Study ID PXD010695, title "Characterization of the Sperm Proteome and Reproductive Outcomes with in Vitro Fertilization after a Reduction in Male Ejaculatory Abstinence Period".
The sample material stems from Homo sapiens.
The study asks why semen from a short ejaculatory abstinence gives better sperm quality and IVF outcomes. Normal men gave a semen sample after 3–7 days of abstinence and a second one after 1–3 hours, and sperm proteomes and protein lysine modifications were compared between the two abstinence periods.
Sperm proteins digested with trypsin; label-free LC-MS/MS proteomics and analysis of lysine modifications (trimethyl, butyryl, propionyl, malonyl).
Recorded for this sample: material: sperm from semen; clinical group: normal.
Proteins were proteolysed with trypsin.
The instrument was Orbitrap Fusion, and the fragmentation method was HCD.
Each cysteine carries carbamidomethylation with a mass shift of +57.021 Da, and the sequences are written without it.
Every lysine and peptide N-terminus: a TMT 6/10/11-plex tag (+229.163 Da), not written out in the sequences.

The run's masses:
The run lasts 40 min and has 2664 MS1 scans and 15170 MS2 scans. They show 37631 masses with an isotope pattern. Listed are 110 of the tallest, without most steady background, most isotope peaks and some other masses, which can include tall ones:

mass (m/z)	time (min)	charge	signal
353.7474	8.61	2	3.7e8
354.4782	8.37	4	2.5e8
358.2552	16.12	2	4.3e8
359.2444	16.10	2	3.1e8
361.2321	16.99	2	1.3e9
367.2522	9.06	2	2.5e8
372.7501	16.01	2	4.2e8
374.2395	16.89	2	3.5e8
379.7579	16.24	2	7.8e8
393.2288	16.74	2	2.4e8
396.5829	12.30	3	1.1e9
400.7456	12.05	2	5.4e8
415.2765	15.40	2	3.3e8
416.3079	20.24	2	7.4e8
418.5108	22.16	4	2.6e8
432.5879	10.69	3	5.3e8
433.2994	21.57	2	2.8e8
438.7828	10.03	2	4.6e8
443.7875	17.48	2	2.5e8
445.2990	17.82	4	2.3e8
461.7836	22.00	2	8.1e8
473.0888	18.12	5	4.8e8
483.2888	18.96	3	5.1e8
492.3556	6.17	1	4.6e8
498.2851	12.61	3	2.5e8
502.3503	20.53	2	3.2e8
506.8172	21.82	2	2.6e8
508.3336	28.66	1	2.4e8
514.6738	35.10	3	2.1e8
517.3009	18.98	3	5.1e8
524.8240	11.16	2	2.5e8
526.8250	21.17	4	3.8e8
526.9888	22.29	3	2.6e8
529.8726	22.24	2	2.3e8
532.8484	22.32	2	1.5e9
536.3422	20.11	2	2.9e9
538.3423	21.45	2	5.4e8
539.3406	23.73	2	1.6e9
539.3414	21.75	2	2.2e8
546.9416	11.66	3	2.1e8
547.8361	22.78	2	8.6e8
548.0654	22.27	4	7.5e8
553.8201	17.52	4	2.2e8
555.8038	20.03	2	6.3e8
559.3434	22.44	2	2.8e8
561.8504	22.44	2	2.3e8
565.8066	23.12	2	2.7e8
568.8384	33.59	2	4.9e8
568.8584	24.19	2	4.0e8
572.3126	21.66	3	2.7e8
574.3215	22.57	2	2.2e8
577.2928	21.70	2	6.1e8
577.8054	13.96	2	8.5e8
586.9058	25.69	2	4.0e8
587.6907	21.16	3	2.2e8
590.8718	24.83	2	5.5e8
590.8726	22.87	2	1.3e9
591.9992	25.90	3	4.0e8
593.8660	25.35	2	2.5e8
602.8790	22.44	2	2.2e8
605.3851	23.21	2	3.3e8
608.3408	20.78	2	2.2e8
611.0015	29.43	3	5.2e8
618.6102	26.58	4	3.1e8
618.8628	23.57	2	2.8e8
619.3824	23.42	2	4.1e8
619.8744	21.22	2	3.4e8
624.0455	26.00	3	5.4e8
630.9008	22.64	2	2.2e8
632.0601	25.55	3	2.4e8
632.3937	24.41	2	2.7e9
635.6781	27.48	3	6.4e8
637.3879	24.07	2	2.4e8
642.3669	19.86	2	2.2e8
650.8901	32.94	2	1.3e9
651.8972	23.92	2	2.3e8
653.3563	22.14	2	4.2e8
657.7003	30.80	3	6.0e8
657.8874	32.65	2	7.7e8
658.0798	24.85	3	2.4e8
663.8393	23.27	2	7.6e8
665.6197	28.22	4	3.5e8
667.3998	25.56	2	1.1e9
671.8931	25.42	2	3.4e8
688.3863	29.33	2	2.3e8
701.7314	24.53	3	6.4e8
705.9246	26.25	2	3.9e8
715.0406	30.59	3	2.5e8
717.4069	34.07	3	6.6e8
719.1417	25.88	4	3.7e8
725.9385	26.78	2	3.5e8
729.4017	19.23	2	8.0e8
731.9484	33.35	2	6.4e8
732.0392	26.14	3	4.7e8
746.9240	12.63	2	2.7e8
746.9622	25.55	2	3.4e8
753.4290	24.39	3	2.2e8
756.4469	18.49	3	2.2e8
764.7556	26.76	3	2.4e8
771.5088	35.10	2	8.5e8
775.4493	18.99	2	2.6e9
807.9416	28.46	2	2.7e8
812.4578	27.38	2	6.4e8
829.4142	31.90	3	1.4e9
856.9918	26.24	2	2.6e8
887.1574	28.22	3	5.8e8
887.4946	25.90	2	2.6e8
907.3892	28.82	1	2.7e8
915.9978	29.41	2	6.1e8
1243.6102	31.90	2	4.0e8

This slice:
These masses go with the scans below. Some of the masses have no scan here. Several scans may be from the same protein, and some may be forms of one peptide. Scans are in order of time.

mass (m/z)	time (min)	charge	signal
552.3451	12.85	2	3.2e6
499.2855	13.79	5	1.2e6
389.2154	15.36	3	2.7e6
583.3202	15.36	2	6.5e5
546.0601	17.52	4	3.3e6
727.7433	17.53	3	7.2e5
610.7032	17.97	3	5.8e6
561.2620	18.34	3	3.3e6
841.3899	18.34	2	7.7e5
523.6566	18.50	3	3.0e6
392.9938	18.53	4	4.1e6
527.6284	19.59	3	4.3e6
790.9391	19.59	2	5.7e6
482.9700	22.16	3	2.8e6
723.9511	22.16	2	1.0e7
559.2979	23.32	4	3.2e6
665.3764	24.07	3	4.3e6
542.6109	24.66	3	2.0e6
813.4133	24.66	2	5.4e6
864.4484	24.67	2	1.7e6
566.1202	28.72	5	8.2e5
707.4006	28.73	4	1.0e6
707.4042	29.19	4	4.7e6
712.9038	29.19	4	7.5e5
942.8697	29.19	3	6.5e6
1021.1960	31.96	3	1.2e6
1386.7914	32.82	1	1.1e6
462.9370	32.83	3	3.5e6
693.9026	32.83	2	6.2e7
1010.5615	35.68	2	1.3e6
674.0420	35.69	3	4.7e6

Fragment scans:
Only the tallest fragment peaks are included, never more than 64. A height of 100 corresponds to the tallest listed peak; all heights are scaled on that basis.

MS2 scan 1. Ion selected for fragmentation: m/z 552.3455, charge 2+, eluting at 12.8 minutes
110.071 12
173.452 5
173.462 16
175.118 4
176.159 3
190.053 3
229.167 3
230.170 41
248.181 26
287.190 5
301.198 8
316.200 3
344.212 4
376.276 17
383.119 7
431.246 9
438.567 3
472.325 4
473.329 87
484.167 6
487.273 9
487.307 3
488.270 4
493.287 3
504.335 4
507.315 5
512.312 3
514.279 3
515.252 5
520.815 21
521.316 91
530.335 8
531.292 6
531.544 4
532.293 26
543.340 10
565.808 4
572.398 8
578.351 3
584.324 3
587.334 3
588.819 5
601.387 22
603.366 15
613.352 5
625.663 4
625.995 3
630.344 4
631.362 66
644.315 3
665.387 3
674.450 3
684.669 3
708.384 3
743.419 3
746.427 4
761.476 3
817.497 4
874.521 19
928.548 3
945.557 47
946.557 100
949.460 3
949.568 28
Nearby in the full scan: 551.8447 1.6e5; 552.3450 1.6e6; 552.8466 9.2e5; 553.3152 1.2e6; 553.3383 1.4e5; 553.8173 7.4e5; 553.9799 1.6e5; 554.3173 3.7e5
Fragment ions: 376.28 = y1, 473.33 = y2, 572.40 = y3, 817.50 = y6, 287.19 = b1, 344.21 = b2, 431.25 = b3, 532.29 = b4, 631.36 = b5, 514.28 = b4-H2O, 613.35 = b5-H2O, 603.37 = a5, 543.34 = precursor-H2O^2+, 230.17 = tag ion
Hits:
1) GGSTVPK: 99%

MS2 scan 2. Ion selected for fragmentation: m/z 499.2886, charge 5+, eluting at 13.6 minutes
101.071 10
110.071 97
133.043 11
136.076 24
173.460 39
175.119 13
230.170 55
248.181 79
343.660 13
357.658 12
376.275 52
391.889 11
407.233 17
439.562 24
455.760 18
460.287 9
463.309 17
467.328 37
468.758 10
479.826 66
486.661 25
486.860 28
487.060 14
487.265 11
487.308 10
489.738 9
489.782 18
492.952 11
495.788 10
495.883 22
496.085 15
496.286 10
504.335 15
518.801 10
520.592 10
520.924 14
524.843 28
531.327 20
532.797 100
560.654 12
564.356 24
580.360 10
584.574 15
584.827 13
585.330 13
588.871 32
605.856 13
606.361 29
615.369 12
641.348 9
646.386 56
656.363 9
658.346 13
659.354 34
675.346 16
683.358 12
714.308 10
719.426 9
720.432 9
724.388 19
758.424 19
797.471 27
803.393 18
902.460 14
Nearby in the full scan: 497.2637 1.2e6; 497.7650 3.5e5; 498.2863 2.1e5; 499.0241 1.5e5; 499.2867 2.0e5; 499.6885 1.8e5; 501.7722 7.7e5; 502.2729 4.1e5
Fragment ions: 376.28 = y1, 467.33 = y4^2+, 524.84 = y5^2+, 588.87 = y6^2+, 646.39 = y7^2+, 560.65 = y11^3+, 407.23 = b5^2+, 455.76 = b6^2+, 532.80 = b8^2+, 439.56 = b10^3+, 520.59 = b12^3+, 580.36 = y6-NH3^2+, 495.88 = precursor-NH3^5+, 101.07 = imm(Q), 110.07 = imm(H), 230.17 = tag ion, 496.09 = precursor-NH3^5+ 13C, 496.29 = precursor-NH3^5+ 13C2, 520.92 = b12^3+ 13C
Hits:
1) RPMQAPPGHDQDSLKK: 98%

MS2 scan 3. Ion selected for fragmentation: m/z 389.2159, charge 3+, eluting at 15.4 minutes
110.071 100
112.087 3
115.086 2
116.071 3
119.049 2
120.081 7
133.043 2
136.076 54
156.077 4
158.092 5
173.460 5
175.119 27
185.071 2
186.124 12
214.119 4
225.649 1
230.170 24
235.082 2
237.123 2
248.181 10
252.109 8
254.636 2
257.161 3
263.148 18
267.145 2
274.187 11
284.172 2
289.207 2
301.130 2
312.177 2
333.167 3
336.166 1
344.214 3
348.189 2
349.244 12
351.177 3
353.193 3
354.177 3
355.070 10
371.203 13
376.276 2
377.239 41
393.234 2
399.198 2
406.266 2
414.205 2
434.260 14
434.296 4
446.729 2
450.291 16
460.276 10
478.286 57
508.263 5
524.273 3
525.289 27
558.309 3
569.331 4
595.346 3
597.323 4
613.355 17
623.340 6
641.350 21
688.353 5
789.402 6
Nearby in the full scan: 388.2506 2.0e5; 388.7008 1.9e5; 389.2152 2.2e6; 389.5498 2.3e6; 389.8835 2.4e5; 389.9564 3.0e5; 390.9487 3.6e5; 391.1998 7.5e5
Fragment ions: 175.12 = y1, 274.19 = y2, 525.29 = y4, 263.15 = y4^2+, 688.35 = y5, 789.40 = y6, 377.24 = b1, 478.29 = b2, 641.35 = b3, 446.73 = b5^2+, 158.09 = y1-NH3, 257.16 = y2-NH3, 371.20 = y3-NH3, 508.26 = y4-NH3, 254.64 = y4-NH3^2+, 336.17 = y5-NH3^2+, 460.28 = b2-H2O, 623.34 = b3-H2O, 349.24 = a1, 450.29 = a2, 613.36 = a3, 186.12 = int. NV-CO, 214.12 = int. NV, 252.11 = int. HN, 301.13 = int. YH, 351.18 = int. HNV, 110.07 = imm(H), 112.09 = imm(R-NH3), 120.08 = imm(F), 136.08 = imm(Y), 230.17 = tag ion
Hits:
1) FTYHNVR: 99%

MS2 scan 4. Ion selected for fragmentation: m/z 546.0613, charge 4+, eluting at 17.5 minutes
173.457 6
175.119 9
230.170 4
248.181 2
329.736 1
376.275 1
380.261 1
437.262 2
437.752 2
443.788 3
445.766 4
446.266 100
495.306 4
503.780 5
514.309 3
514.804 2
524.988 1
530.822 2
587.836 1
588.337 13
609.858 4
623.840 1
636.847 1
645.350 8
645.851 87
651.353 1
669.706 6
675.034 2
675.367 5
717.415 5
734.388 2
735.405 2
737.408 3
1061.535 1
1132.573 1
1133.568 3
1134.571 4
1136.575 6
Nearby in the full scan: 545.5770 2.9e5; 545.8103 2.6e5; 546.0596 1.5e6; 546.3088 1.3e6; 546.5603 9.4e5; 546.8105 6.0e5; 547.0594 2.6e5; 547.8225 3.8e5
Fragment ions: 175.12 = y1, 446.27 = y5^2+, 503.78 = y6^2+, 329.74 = b2^2+, 380.26 = b3^2+, 495.31 = b5^2+, 530.82 = b6^2+, 588.34 = b7^2+, 645.85 = b8^2+, 669.71 = b12^3+, 437.26 = y5-H2O^2+, 437.75 = y5-NH3^2+, 636.85 = b8-H2O^2+, 717.42 = int. DPFK, 230.17 = tag ion
Hits:
1) AKTTEADDPFKDR: 99%

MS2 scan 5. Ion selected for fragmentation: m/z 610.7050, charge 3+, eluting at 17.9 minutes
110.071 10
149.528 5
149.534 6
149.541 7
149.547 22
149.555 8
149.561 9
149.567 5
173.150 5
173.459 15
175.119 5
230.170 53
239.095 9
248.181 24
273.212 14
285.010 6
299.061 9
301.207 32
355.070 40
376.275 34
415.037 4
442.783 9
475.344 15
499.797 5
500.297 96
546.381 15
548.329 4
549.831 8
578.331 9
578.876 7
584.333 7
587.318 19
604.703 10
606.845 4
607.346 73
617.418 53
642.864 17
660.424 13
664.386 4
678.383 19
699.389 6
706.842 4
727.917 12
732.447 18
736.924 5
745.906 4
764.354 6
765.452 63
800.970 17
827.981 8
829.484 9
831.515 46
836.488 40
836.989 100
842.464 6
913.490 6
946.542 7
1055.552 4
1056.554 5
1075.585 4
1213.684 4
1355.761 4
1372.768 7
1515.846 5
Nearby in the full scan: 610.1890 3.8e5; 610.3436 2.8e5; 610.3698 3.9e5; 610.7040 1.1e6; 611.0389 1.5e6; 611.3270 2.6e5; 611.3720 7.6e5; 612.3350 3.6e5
Fragment ions: 376.28 = y1, 475.34 = y2, 546.38 = y3, 617.42 = y4, 732.45 = y5, 831.52 = y6, 946.54 = y7, 1075.59 = y8, 765.45 = y10^2+, 301.21 = b1, 442.78 = b4^2+, 500.30 = b5^2+, 549.83 = b6^2+, 1213.68 = b7, 607.35 = b7^2+, 642.86 = b8^2+, 1355.76 = b9, 678.38 = b9^2+, 727.92 = b10^2+, 273.21 = a1, 604.70 = precursor-H2O^3+, 699.39 = int. PKED, 230.17 = tag ion
Hits:
1) APKEDVDAAVK: 99%

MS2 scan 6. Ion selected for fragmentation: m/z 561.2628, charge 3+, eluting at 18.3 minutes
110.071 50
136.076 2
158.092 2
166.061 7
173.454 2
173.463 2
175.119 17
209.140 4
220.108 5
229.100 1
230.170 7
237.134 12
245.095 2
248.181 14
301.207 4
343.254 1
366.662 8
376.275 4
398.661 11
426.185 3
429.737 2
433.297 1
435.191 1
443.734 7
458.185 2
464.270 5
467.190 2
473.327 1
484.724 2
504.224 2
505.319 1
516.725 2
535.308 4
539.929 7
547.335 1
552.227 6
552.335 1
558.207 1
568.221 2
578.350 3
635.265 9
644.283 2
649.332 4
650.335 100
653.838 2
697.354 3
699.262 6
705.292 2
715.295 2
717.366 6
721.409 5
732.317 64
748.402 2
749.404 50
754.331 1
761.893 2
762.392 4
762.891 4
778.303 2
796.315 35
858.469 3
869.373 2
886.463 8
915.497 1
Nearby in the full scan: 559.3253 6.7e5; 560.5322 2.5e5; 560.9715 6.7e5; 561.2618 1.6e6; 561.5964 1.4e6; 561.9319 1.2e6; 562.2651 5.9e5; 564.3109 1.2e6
Fragment ions: 175.12 = y1, 568.22 = y4, 699.26 = y5, 796.32 = y6, 398.66 = y6^2+, 467.19 = y7^2+, 516.73 = y8^2+, 301.21 = b1, 464.27 = b2, 535.31 = b3, 650.34 = b4, 749.40 = b5, 886.46 = b6, 443.73 = b6^2+, 754.33 = b11^2+, 158.09 = y1-NH3, 504.22 = y4-CH4SO, 635.27 = y5-CH4SO, 732.32 = y6-CH4SO, 778.30 = y6-H2O, 366.66 = y6-CH4SO^2+, 869.37 = y7-CH4SO, 435.19 = y7-CH4SO^2+, 458.19 = y7-H2O^2+, 484.72 = y8-CH4SO^2+, 721.41 = a5, 858.47 = a6, 539.93 = precursor-CH4SO^3+, 209.14 = int. VH-CO, 229.10 = int. PM, 237.13 = int. VH, 110.07 = imm(H), 136.08 = imm(Y), 230.17 = tag ion
Hits:
1) AYADVHPMMM(ox)DR: 40%
2) AYADVHPM(ox)MMDR: 35%
3) AYADVHPMM(ox)MDR: 25%

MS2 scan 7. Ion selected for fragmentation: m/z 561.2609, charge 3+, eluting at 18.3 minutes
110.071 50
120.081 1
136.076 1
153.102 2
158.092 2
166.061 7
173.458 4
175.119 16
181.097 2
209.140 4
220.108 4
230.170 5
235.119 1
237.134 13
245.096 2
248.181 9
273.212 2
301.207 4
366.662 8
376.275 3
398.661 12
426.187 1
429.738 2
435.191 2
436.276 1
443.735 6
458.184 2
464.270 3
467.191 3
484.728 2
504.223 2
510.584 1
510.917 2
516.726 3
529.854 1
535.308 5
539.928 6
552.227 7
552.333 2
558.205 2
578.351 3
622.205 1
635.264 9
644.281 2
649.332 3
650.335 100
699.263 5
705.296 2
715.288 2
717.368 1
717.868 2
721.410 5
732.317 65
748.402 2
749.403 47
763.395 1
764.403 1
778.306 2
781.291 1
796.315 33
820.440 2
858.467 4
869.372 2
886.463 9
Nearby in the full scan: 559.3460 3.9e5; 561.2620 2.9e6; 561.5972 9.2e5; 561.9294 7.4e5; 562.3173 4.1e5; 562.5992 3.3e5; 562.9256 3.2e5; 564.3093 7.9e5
Fragment ions: 175.12 = y1, 552.23 = y4, 699.26 = y5, 796.32 = y6, 398.66 = y6^2+, 467.19 = y7^2+, 516.73 = y8^2+, 301.21 = b1, 464.27 = b2, 535.31 = b3, 650.34 = b4, 749.40 = b5, 886.46 = b6, 443.74 = b6^2+, 158.09 = y1-NH3, 635.26 = y5-CH4SO, 732.32 = y6-CH4SO, 778.31 = y6-H2O, 366.66 = y6-CH4SO^2+, 869.37 = y7-CH4SO, 435.19 = y7-CH4SO^2+, 458.18 = y7-H2O^2+, 484.73 = y8-CH4SO^2+, 273.21 = a1, 436.28 = a2, 721.41 = a5, 858.47 = a6, 539.93 = precursor-CH4SO^3+, 209.14 = int. VH-CO, 235.12 = int. HP, 237.13 = int. VH, 245.10 = int. PM(ox), 622.21 = int. PM(ox)MMD, 110.07 = imm(H), 136.08 = imm(Y), 230.17 = tag ion
Hits:
1) AYADVHPM(ox)MMDR: 90%

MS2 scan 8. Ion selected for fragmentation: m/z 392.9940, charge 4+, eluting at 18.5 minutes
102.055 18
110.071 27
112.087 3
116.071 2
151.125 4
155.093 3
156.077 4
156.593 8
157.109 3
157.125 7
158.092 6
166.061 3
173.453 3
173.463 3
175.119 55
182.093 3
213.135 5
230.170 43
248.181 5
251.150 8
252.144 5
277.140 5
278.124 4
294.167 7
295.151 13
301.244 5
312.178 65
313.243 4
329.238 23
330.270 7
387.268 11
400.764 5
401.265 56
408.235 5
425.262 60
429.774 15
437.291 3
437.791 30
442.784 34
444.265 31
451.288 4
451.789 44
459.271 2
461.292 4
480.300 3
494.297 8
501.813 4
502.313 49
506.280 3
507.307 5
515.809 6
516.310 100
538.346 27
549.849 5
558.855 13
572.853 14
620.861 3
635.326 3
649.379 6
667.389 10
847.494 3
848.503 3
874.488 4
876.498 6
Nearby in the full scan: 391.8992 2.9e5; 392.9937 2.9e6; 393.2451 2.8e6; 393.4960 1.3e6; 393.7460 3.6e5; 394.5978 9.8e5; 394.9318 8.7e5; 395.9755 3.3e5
Fragment ions: 175.12 = y1, 312.18 = y2, 156.59 = y2^2+, 425.26 = y3, 213.14 = y3^2+, 538.35 = y4, 667.39 = y5, 620.86 = y8^2+, 329.24 = b1, 444.27 = b2, 401.27 = b3^2+, 451.79 = b4^2+, 516.31 = b5^2+, 572.85 = b6^2+, 157.11 = y1-H2O, 158.09 = y1-NH3, 294.17 = y2-H2O, 295.15 = y2-NH3, 408.24 = y3-NH3, 649.38 = y5-H2O, 442.78 = b4-H2O^2+, 507.31 = b5-H2O^2+, 301.24 = a1, 251.15 = int. LH, 102.06 = imm(E), 110.07 = imm(H), 112.09 = imm(R-NH3), 230.17 = tag ion
Hits:
1) VDKTELLHR: 99%

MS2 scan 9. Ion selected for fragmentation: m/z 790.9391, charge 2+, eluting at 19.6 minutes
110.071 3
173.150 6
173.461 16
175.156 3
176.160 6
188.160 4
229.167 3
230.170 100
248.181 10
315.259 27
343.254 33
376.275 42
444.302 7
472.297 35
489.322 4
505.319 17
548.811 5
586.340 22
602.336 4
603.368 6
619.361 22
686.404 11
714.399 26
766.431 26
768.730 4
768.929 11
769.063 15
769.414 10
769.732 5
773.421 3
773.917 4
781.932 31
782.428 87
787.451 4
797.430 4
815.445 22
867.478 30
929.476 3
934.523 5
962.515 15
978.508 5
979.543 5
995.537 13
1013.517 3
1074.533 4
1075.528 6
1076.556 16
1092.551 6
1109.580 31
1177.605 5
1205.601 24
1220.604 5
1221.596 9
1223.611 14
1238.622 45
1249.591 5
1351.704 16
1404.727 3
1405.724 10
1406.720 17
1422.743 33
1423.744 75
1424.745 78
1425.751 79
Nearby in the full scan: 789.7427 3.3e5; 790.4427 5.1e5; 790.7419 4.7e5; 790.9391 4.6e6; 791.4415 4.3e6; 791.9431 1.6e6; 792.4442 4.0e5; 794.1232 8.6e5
Fragment ions: 376.28 = y1, 505.32 = y2, 619.36 = y3, 766.43 = y4, 867.48 = y5, 995.54 = y6, 1109.58 = y7, 1238.62 = y8, 343.25 = b1, 472.30 = b2, 586.34 = b3, 714.40 = b4, 815.45 = b5, 962.52 = b6, 1076.56 = b7, 1205.60 = b8, 602.34 = y3-NH3, 978.51 = y6-NH3, 1092.55 = y7-NH3, 1220.60 = y8-H2O, 1221.60 = y8-NH3, 797.43 = b5-H2O, 315.26 = a1, 444.30 = a2, 686.40 = a4, 787.45 = a5, 934.52 = a6, 1177.61 = a8, 781.93 = precursor-H2O^2+, 782.43 = precursor-NH3^2+, 230.17 = tag ion
Hits:
1) IENQTFNEK: 99%

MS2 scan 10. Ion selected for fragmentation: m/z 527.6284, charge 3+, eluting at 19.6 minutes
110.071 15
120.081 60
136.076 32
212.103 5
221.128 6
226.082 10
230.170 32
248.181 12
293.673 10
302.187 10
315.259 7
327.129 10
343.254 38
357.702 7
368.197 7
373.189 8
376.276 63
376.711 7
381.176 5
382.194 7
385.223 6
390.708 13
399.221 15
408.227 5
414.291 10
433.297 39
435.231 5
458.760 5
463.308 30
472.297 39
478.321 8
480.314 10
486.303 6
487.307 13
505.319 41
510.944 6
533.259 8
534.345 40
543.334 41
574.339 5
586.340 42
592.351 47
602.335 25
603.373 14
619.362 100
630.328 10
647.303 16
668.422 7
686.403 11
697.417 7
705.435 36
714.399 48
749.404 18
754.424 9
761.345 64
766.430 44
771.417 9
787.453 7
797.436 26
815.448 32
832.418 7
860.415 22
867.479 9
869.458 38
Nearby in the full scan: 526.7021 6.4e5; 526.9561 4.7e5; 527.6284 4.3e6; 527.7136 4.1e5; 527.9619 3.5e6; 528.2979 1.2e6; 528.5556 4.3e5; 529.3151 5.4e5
The same neutral mass as scan 9, in a different charge state and at about the same time. Shared peaks include scan 9's b3, b4, b5, y1, y2, y3, y4 and y5.
Fragment ions: 376.28 = y1, 505.32 = y2, 619.36 = y3, 766.43 = y4, 867.48 = y5, 343.25 = b1, 472.30 = b2, 586.34 = b3, 714.40 = b4, 815.45 = b5, 487.31 = y2-H2O, 602.34 = y3-NH3, 749.40 = y4-NH3, 797.44 = b5-H2O, 315.26 = a1, 686.40 = a4, 787.45 = a5, 120.08 = imm(F), 230.17 = tag ion
Hits:
1) IENQTFNEK: 99%

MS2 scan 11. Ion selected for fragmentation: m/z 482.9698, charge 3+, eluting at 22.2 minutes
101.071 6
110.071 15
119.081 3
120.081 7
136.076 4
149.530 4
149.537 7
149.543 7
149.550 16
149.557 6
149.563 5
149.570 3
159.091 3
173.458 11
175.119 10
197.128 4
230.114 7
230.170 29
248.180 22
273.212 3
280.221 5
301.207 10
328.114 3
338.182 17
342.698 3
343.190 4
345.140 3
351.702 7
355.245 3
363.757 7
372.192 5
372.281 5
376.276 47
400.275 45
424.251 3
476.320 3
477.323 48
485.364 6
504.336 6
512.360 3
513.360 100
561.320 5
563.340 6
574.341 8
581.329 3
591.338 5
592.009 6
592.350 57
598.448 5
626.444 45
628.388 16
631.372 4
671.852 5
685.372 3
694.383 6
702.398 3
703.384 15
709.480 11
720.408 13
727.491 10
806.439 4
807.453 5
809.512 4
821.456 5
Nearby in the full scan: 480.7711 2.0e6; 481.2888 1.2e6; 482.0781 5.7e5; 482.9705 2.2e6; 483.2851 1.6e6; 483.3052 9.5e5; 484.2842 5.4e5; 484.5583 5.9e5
Fragment ions: 376.28 = y1, 477.32 = y2, 592.35 = y3, 720.41 = y4, 821.46 = y5, 301.21 = b1, 400.28 = b2, 513.36 = b3, 626.44 = b4, 727.49 = b5, 574.34 = y3-H2O, 702.40 = y4-H2O, 703.38 = y4-NH3, 351.70 = y4-H2O^2+, 709.48 = b5-H2O, 273.21 = a1, 372.28 = a2, 485.36 = a3, 598.45 = a4, 230.11 = int. TQ, 345.14 = int. TQD, 101.07 = imm(Q), 230.17 = tag ion
Hits:
1) AVLLTQDTK: 99%

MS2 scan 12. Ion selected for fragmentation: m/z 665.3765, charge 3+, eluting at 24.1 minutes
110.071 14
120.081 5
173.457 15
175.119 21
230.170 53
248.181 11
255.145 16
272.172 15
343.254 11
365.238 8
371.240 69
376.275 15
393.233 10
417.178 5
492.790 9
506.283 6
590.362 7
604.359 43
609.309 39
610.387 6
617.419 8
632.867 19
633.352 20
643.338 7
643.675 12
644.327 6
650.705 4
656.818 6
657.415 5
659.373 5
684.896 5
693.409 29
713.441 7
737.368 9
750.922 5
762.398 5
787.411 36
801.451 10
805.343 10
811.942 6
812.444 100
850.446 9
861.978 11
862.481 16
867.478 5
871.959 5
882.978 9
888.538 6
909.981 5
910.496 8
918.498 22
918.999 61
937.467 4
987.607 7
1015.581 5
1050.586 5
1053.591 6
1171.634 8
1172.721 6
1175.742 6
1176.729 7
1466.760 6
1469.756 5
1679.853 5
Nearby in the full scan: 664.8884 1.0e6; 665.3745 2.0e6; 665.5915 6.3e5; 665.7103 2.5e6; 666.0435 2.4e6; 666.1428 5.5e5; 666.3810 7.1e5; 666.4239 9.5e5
Fragment ions: 175.12 = y1, 272.17 = y2, 371.24 = y3, 787.41 = y7, 693.41 = y10^2+, 750.92 = y11^2+, 801.45 = y12^2+, 393.23 = b1, 609.31 = b3, 737.37 = b4, 850.45 = b5, 604.36 = b6^2+, 812.44 = b10^2+, 861.98 = b11^2+, 910.50 = b12^2+, 255.15 = y2-NH3, 684.90 = y10-NH3^2+, 365.24 = a1, 659.37 = precursor-H2O^3+, 417.18 = int. PFGD, 120.08 = imm(F), 230.17 = tag ion, 862.48 = b11^2+ 13C
Hits:
1) YTDQLKPFGDVPR: 99%

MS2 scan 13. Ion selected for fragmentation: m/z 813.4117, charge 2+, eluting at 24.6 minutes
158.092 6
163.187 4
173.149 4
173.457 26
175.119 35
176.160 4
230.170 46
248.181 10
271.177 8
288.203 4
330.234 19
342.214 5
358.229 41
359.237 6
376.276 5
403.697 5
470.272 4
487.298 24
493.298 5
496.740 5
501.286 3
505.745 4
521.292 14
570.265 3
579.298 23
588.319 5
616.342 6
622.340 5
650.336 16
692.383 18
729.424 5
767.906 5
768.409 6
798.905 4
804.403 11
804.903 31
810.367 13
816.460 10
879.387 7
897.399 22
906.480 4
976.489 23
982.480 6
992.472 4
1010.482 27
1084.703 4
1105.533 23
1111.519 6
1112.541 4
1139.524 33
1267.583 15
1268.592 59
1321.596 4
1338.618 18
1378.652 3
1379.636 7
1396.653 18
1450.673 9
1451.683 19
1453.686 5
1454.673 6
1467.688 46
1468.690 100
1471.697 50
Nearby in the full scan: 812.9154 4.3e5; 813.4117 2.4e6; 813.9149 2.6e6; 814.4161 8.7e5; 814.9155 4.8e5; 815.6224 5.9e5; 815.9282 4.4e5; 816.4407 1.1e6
Fragment ions: 175.12 = y1, 288.20 = y2, 359.24 = y3, 487.30 = y4, 616.34 = y5, 729.42 = y6, 816.46 = y7, 976.49 = y8, 1105.53 = y9, 1268.59 = y10, 358.23 = b1, 521.29 = b2, 650.34 = b3, 810.37 = b4, 897.40 = b5, 1010.48 = b6, 1139.52 = b7, 1267.58 = b8, 1338.62 = b9, 158.09 = y1-NH3, 271.18 = y2-NH3, 342.21 = y3-NH3, 470.27 = y4-NH3, 879.39 = b5-H2O, 992.47 = b6-H2O, 1321.60 = b9-NH3, 330.23 = a1, 493.30 = a2, 622.34 = a3, 804.40 = precursor-H2O^2+, 804.90 = precursor-NH3^2+, 230.17 = tag ion
Hits:
1) QYECSLEQALR: 99%

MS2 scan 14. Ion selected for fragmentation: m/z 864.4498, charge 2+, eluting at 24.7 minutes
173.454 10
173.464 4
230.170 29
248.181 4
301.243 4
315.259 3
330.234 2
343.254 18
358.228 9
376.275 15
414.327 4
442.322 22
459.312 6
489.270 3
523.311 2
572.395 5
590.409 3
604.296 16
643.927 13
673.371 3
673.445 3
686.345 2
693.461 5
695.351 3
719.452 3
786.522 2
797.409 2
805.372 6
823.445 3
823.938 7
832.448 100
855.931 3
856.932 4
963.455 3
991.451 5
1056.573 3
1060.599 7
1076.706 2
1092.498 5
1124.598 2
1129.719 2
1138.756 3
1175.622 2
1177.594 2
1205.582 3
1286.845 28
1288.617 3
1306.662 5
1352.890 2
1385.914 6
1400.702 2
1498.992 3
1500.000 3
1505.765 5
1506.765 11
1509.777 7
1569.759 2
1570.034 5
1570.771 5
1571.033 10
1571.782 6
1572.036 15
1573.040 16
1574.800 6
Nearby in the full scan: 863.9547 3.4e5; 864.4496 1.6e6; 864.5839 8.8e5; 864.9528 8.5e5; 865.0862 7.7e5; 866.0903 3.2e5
Fragment ions: 376.28 = y1, 523.31 = y2, 1124.60 = y7, 358.23 = b1, 489.27 = b2, 604.30 = b3, 805.37 = b5, 991.45 = b6, 1092.50 = b7, 1205.58 = b8, 459.31 = y2-CH4SO, 572.40 = y3-CH4SO, 673.45 = y4-CH4SO, 1060.60 = y7-CH4SO, 1175.62 = y8-CH4SO, 1306.66 = y9-CH4SO, 1288.62 = b9-CH4SO, 330.23 = a1, 963.46 = a6, 1177.59 = a8, 832.45 = precursor-CH4SO^2+, 855.93 = precursor-NH3^2+, 230.17 = tag ion
Hits:
1) QMDSNWTLM(ox)K: 90%
Likely co-fragmented peptide: LVPLKETIK, 2+, precursor 864.59. Ions: 442.32 = b2, 590.41 = y3, 719.45 = y4, 1076.71 = y5, 1138.76 = b6, 1286.85 = y7, 1352.89 = b8, 1385.91 = y8

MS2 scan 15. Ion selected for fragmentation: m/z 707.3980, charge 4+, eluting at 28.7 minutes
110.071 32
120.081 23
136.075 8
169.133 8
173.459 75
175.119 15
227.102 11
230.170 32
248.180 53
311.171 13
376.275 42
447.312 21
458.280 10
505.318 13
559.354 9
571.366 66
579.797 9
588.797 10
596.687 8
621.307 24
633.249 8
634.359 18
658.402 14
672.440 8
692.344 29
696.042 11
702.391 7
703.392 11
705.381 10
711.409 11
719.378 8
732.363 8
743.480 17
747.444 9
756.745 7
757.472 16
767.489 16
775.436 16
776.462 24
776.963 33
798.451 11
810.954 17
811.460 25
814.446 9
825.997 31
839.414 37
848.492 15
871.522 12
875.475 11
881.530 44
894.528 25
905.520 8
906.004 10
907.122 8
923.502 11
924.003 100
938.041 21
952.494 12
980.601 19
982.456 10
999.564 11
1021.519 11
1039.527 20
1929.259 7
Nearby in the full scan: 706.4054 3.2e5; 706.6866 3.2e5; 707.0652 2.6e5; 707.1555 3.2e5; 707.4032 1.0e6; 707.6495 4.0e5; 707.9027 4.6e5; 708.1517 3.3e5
Fragment ions: 376.28 = y1, 447.31 = y2, 711.41 = y8^2+, 775.44 = y9^2+, 810.95 = y10^2+, 875.48 = y11^2+, 924.00 = y12^2+, 458.28 = b2, 571.37 = b3, 767.49 = b5, 881.53 = b6, 980.60 = b7, 658.40 = y4-NH3, 311.17 = int. PVN, 230.17 = tag ion, 811.46 = y10^2+ 13C
Hits:
1) EVIPVNVPEAQEEMKEVAK: 90%

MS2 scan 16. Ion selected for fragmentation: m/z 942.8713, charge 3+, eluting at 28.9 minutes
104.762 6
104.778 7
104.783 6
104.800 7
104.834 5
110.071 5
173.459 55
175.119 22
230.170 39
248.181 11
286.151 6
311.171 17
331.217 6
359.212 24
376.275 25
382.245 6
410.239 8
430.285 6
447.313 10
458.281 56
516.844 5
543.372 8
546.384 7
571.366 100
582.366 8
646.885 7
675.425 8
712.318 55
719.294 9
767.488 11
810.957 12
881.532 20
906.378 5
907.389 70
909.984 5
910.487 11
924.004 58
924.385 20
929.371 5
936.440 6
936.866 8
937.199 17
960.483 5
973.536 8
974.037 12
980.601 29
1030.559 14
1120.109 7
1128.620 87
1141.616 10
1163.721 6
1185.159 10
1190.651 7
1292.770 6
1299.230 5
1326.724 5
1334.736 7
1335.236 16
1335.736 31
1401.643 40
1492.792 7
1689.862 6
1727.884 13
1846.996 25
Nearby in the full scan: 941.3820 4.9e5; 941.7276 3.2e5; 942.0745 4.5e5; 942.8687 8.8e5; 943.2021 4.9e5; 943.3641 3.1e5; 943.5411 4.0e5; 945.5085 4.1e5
The same neutral mass as scan 15, at another charge and at about the same time. Shared peaks include scan 15's b3, b5, b6, b7, y1, y2, y10^2+ and y12^2+.
Fragment ions: 376.28 = y1, 447.31 = y2, 546.38 = y3, 675.43 = y4, 516.84 = y5^2+, 1163.72 = y6, 582.37 = y6^2+, 1292.77 = y7, 646.89 = y7^2+, 810.96 = y10^2+, 1847.00 = y12, 924.00 = y12^2+, 973.54 = y13^2+, 1030.56 = y14^2+, 1128.62 = y16^2+, 1185.16 = y17^2+, 359.21 = b1, 458.28 = b2, 571.37 = b3, 767.49 = b5, 881.53 = b6, 980.60 = b7, 1190.65 = b17^2+, 1120.11 = y16-NH3^2+, 331.22 = a1, 430.29 = a2, 543.37 = a3, 936.87 = precursor-H2O^3+, 937.20 = precursor-NH3^3+, 311.17 = int. PVN, 410.24 = int. PVNV, 230.17 = tag ion, 974.04 = y13^2+ 13C
Hits:
1) EVIPVNVPEAQEEMKEVAK: 99%

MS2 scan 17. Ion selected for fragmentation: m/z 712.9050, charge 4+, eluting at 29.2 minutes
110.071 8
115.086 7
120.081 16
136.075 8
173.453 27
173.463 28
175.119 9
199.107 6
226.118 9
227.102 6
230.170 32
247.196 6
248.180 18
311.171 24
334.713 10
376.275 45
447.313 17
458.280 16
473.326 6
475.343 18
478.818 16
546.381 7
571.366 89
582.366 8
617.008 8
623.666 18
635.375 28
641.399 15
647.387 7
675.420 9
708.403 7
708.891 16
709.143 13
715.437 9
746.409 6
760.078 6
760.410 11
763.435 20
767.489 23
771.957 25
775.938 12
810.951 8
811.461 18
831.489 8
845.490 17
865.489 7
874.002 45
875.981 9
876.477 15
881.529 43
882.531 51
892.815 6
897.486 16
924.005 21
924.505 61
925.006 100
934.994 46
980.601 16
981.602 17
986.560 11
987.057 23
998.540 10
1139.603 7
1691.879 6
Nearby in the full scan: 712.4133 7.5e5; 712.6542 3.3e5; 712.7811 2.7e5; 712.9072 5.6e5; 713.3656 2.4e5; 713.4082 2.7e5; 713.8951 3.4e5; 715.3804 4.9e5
Relative to scan 16, the neutral mass is about 22.00 Da heavier. Shared peaks include that scan's b6, b7, y1, y2, y3, y4, y6^2+ and y10^2+. Moved by the same mass, divided by the ion's charge: scan 16's y12^2+ to 934.99, y16^2+ to 1139.60.
Fragment ions: 376.28 = y1, 447.31 = y2, 546.38 = y3, 675.42 = y4, 582.37 = y6^2+, 810.95 = y10^2+, 934.99 = y12^2+, 623.67 = y12^3+, 1139.60 = y16^2+, 760.08 = y16^3+, 458.28 = b2, 571.37 = b3, 767.49 = b5, 881.53 = b6, 980.60 = b7, 708.40 = precursor-H2O^4+, 311.17 = int. PVN, 230.17 = tag ion, 760.41 = y16^3+ 13C, 981.60 = b7 13C
Hits:
1) EVIPVNVPEAQEEMKEVAK + a sodium ion in place of a proton (+21.982 Da) (site open): 90%

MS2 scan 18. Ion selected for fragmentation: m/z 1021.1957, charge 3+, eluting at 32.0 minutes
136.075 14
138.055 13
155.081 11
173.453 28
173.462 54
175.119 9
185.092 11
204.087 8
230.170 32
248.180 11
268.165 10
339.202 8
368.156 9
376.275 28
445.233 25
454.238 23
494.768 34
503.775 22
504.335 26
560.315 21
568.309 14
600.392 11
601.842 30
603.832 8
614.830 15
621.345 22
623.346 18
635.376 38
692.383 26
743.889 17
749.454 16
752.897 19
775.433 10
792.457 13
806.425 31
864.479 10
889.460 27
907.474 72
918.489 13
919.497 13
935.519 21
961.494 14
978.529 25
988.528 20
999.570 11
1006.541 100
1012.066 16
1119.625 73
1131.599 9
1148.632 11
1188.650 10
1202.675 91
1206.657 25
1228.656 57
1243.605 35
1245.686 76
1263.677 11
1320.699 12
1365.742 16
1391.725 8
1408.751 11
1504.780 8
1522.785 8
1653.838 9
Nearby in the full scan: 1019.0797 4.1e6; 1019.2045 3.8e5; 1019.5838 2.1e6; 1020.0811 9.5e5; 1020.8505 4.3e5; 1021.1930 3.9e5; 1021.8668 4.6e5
Fragment ions: -
Hits: no peptide assigned

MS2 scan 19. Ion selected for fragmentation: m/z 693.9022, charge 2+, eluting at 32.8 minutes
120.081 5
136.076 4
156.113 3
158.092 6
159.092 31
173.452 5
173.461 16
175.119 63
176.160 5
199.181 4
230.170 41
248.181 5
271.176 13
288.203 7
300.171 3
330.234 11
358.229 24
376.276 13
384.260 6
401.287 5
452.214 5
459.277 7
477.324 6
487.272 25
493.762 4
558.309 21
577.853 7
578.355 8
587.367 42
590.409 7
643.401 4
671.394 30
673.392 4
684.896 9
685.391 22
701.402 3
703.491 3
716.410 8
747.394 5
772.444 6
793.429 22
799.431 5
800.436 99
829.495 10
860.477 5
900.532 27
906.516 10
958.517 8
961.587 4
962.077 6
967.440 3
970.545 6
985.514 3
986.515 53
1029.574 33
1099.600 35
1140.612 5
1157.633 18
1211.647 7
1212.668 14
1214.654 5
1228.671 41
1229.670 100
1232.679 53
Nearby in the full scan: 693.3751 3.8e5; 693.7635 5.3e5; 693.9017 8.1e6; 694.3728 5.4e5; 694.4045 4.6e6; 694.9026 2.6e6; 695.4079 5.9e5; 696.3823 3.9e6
Fragment ions: 175.12 = y1, 288.20 = y2, 401.29 = y3, 587.37 = y4, 716.41 = y5, 829.50 = y6, 900.53 = y7, 1029.57 = y8, 358.23 = b1, 487.27 = b2, 558.31 = b3, 671.39 = b4, 800.44 = b5, 986.52 = b6, 1099.60 = b7, 158.09 = y1-NH3, 271.18 = y2-NH3, 384.26 = y3-NH3, 330.23 = a1, 459.28 = a2, 643.40 = a4, 772.44 = a5, 958.52 = a6, 684.90 = precursor-H2O^2+, 685.39 = precursor-NH3^2+, 300.17 = int. WL, 159.09 = imm(W), 230.17 = tag ion
Hits:
1) QEALEWLIR: 99%

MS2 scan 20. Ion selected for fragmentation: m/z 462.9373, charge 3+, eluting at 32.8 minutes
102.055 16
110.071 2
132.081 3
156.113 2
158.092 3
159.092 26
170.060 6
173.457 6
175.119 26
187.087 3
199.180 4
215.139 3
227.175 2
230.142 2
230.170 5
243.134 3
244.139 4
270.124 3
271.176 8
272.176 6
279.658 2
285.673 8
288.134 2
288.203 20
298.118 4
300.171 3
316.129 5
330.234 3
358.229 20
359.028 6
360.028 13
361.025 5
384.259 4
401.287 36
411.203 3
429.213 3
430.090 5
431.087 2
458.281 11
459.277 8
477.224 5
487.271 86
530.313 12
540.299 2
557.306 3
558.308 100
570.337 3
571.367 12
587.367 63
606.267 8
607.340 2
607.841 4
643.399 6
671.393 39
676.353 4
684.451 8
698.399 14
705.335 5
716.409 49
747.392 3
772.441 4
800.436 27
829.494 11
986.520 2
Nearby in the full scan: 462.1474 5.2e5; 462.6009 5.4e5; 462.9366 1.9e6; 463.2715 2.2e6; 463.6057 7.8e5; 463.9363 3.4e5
Same neutral mass as scan 19, at another charge and at about the same time. The peaks in common include that scan's b5, b6, y1, y2, y3, y4, y5 and y6.
Fragment ions: 175.12 = y1, 288.20 = y2, 401.29 = y3, 587.37 = y4, 716.41 = y5, 829.49 = y6, 358.23 = b1, 487.27 = b2, 558.31 = b3, 671.39 = b4, 800.44 = b5, 986.52 = b6, 158.09 = y1-NH3, 271.18 = y2-NH3, 384.26 = y3-NH3, 570.34 = y4-NH3, 285.67 = y4-NH3^2+, 698.40 = y5-H2O, 540.30 = b3-H2O, 330.23 = a1, 459.28 = a2, 530.31 = a3, 643.40 = a4, 772.44 = a5, 199.18 = int. LI-CO, 215.14 = int. LE-CO, 227.18 = int. LI, 243.13 = int. LE, 272.18 = int. WL-CO, 288.13 = int. EW-CO, 298.12 = int. EW-H2O, 300.17 = int. WL, 316.13 = int. EW, 411.20 = int. LEW-H2O, 429.21 = int. LEW, 102.06 = imm(E), 159.09 = imm(W), 230.17 = tag ion
Hits:
1) QEALEWLIR: 99%

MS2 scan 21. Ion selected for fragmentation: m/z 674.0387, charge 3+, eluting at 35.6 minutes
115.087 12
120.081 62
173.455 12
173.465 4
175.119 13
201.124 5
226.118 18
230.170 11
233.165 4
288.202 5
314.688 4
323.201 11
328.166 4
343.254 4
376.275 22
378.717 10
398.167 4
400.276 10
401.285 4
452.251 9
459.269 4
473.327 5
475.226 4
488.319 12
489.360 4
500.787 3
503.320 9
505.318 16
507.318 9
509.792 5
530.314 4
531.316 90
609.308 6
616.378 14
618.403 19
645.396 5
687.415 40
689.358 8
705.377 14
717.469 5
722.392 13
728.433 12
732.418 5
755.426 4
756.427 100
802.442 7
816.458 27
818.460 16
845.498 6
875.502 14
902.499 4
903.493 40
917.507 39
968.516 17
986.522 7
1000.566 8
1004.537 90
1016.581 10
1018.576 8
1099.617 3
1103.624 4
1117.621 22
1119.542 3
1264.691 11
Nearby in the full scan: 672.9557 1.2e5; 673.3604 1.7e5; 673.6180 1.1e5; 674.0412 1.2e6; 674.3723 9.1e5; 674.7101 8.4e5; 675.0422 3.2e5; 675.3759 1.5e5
Fragment ions: 175.12 = y1, 288.20 = y2, 401.29 = y3, 488.32 = y4, 616.38 = y5, 687.42 = y6, 816.46 = y7, 917.51 = y8, 1004.54 = y9, 1117.62 = y10, 1264.69 = y11, 343.25 = b1, 400.28 = b2, 531.32 = b3, 756.43 = b5, 903.49 = b6, 1016.58 = b7, 986.52 = y9-H2O, 1099.62 = y10-H2O, 503.32 = a3, 728.43 = a5, 875.50 = a6, 201.12 = int. LS, 226.12 = int. PQ, 120.08 = imm(F), 230.17 = tag ion
Hits:
1) LGMPQFLSTEAQSLLR: 90%

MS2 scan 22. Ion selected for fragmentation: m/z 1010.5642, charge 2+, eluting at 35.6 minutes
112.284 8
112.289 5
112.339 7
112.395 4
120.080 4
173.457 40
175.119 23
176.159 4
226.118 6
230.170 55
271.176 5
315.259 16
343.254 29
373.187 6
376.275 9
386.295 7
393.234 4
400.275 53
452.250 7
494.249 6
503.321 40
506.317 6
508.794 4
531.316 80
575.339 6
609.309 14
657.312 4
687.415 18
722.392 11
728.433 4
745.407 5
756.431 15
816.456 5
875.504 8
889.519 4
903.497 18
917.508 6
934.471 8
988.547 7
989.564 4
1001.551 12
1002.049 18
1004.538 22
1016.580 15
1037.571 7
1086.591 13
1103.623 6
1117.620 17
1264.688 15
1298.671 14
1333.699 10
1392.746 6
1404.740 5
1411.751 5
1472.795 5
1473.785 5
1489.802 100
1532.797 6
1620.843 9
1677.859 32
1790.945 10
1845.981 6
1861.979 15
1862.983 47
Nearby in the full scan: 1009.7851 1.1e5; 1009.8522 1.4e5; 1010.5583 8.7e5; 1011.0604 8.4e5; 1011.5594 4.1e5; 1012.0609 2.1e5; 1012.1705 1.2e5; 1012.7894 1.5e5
Same neutral mass as scan 21, in a different charge state and at about the same time. The peaks in common include scan 21's b7, y1, y6, y7, y8, y9, y10 and y11.
Fragment ions: 175.12 = y1, 687.42 = y6, 816.46 = y7, 917.51 = y8, 1004.54 = y9, 1117.62 = y10, 1264.69 = y11, 1392.75 = y12, 1489.80 = y13, 745.41 = y13^2+, 1620.84 = y14, 1677.86 = y15, 343.25 = b1, 400.28 = b2, 531.32 = b3, 756.43 = b5, 903.50 = b6, 1016.58 = b7, 1333.70 = b10, 1404.74 = b11, 1532.80 = b12, 271.18 = y2-NH3, 1086.59 = b8-NH3, 315.26 = a1, 503.32 = a3, 728.43 = a5, 875.50 = a6, 1001.55 = precursor-H2O^2+, 1002.05 = precursor-NH3^2+, 226.12 = int. PQ, 373.19 = int. PQF, 120.08 = imm(F), 230.17 = tag ion
Hits:
1) LGMPQFLSTEAQSLLR: 99%

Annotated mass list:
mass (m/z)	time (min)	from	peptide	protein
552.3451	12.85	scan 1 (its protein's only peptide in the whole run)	GGSTVPK	SLC39A7 (rests on one peptide)
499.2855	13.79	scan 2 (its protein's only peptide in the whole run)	RPMQAPPGHDQDSLKK	GOPC (rests on one peptide)
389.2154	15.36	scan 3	FTYHNVR	SSH3
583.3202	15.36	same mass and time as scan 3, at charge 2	FTYHNVR	SSH3
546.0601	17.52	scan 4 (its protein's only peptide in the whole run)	AKTTEADDPFKDR	SMOC1 (rests on one peptide)
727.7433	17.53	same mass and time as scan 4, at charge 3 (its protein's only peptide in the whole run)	AKTTEADDPFKDR	SMOC1 (rests on one peptide)
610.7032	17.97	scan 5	APKEDVDAAVK	EPRS1
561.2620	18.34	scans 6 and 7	AYADVHPM(ox)MMDR	CPZ
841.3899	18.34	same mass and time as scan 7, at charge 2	AYADVHPM(ox)MMDR	CPZ
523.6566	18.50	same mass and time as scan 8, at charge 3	VDKTELLHR	CFAP184
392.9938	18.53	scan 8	VDKTELLHR	CFAP184
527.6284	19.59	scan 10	IENQTFNEK	CFAP184
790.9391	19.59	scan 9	IENQTFNEK	CFAP184
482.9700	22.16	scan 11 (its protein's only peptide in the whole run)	AVLLTQDTK	THUMPD3 (rests on one peptide)
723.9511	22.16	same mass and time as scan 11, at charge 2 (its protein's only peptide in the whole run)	AVLLTQDTK	THUMPD3 (rests on one peptide)
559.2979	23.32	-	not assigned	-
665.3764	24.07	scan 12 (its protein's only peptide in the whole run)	YTDQLKPFGDVPR	GPC6 (rests on one peptide)
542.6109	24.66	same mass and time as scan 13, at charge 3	QYECSLEQALR	SSH3
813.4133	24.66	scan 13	QYECSLEQALR	SSH3
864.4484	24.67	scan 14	QMDSNWTLM(ox)K	XPNPEP1
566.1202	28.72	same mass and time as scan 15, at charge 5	EVIPVNVPEAQEEMKEVAK	EPRS1
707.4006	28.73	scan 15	EVIPVNVPEAQEEMKEVAK	EPRS1
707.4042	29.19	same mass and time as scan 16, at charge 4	EVIPVNVPEAQEEMKEVAK	EPRS1
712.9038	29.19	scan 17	EVIPVNVPEAQEEMKEVAK and a sodium ion in place of a proton (+21.982 Da), position not fixed by the fragments	EPRS1
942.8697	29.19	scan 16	EVIPVNVPEAQEEMKEVAK	EPRS1
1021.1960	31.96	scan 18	not assigned	-
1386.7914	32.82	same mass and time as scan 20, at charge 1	QEALEWLIR	XPNPEP1
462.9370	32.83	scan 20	QEALEWLIR	XPNPEP1
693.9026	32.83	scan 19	QEALEWLIR	XPNPEP1
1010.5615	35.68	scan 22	LGMPQFLSTEAQSLLR	RPS6KA1
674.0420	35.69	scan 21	LGMPQFLSTEAQSLLR	RPS6KA1

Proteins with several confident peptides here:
- Scans 3 and 13: 2 peptides of Protein phosphatase Slingshot homolog 3 (SSH3, Q8TE77). These scans cover residues 373-379 and 431-441 of its 659 residues.
- Scans 5, 15, 16 and 17: 2 peptides of Bifunctional glutamate/proline--tRNA ligase (EPRS1, P07814). These scans cover residues 514-532 and 772-782 of its 1512 residues.
- Scans 8, 9 and 10: 2 peptides of Cilia- and flagella-associated protein 184 (CFAP184, Q2M329). These scans cover residues 413-421 and 515-523 of its 555 residues.
- Scans 14, 19 and 20: 2 peptides of Xaa-Pro aminopeptidase 1 (XPNPEP1, Q9NQW7). These scans cover residues 85-94 and 606-614 of its 623 residues.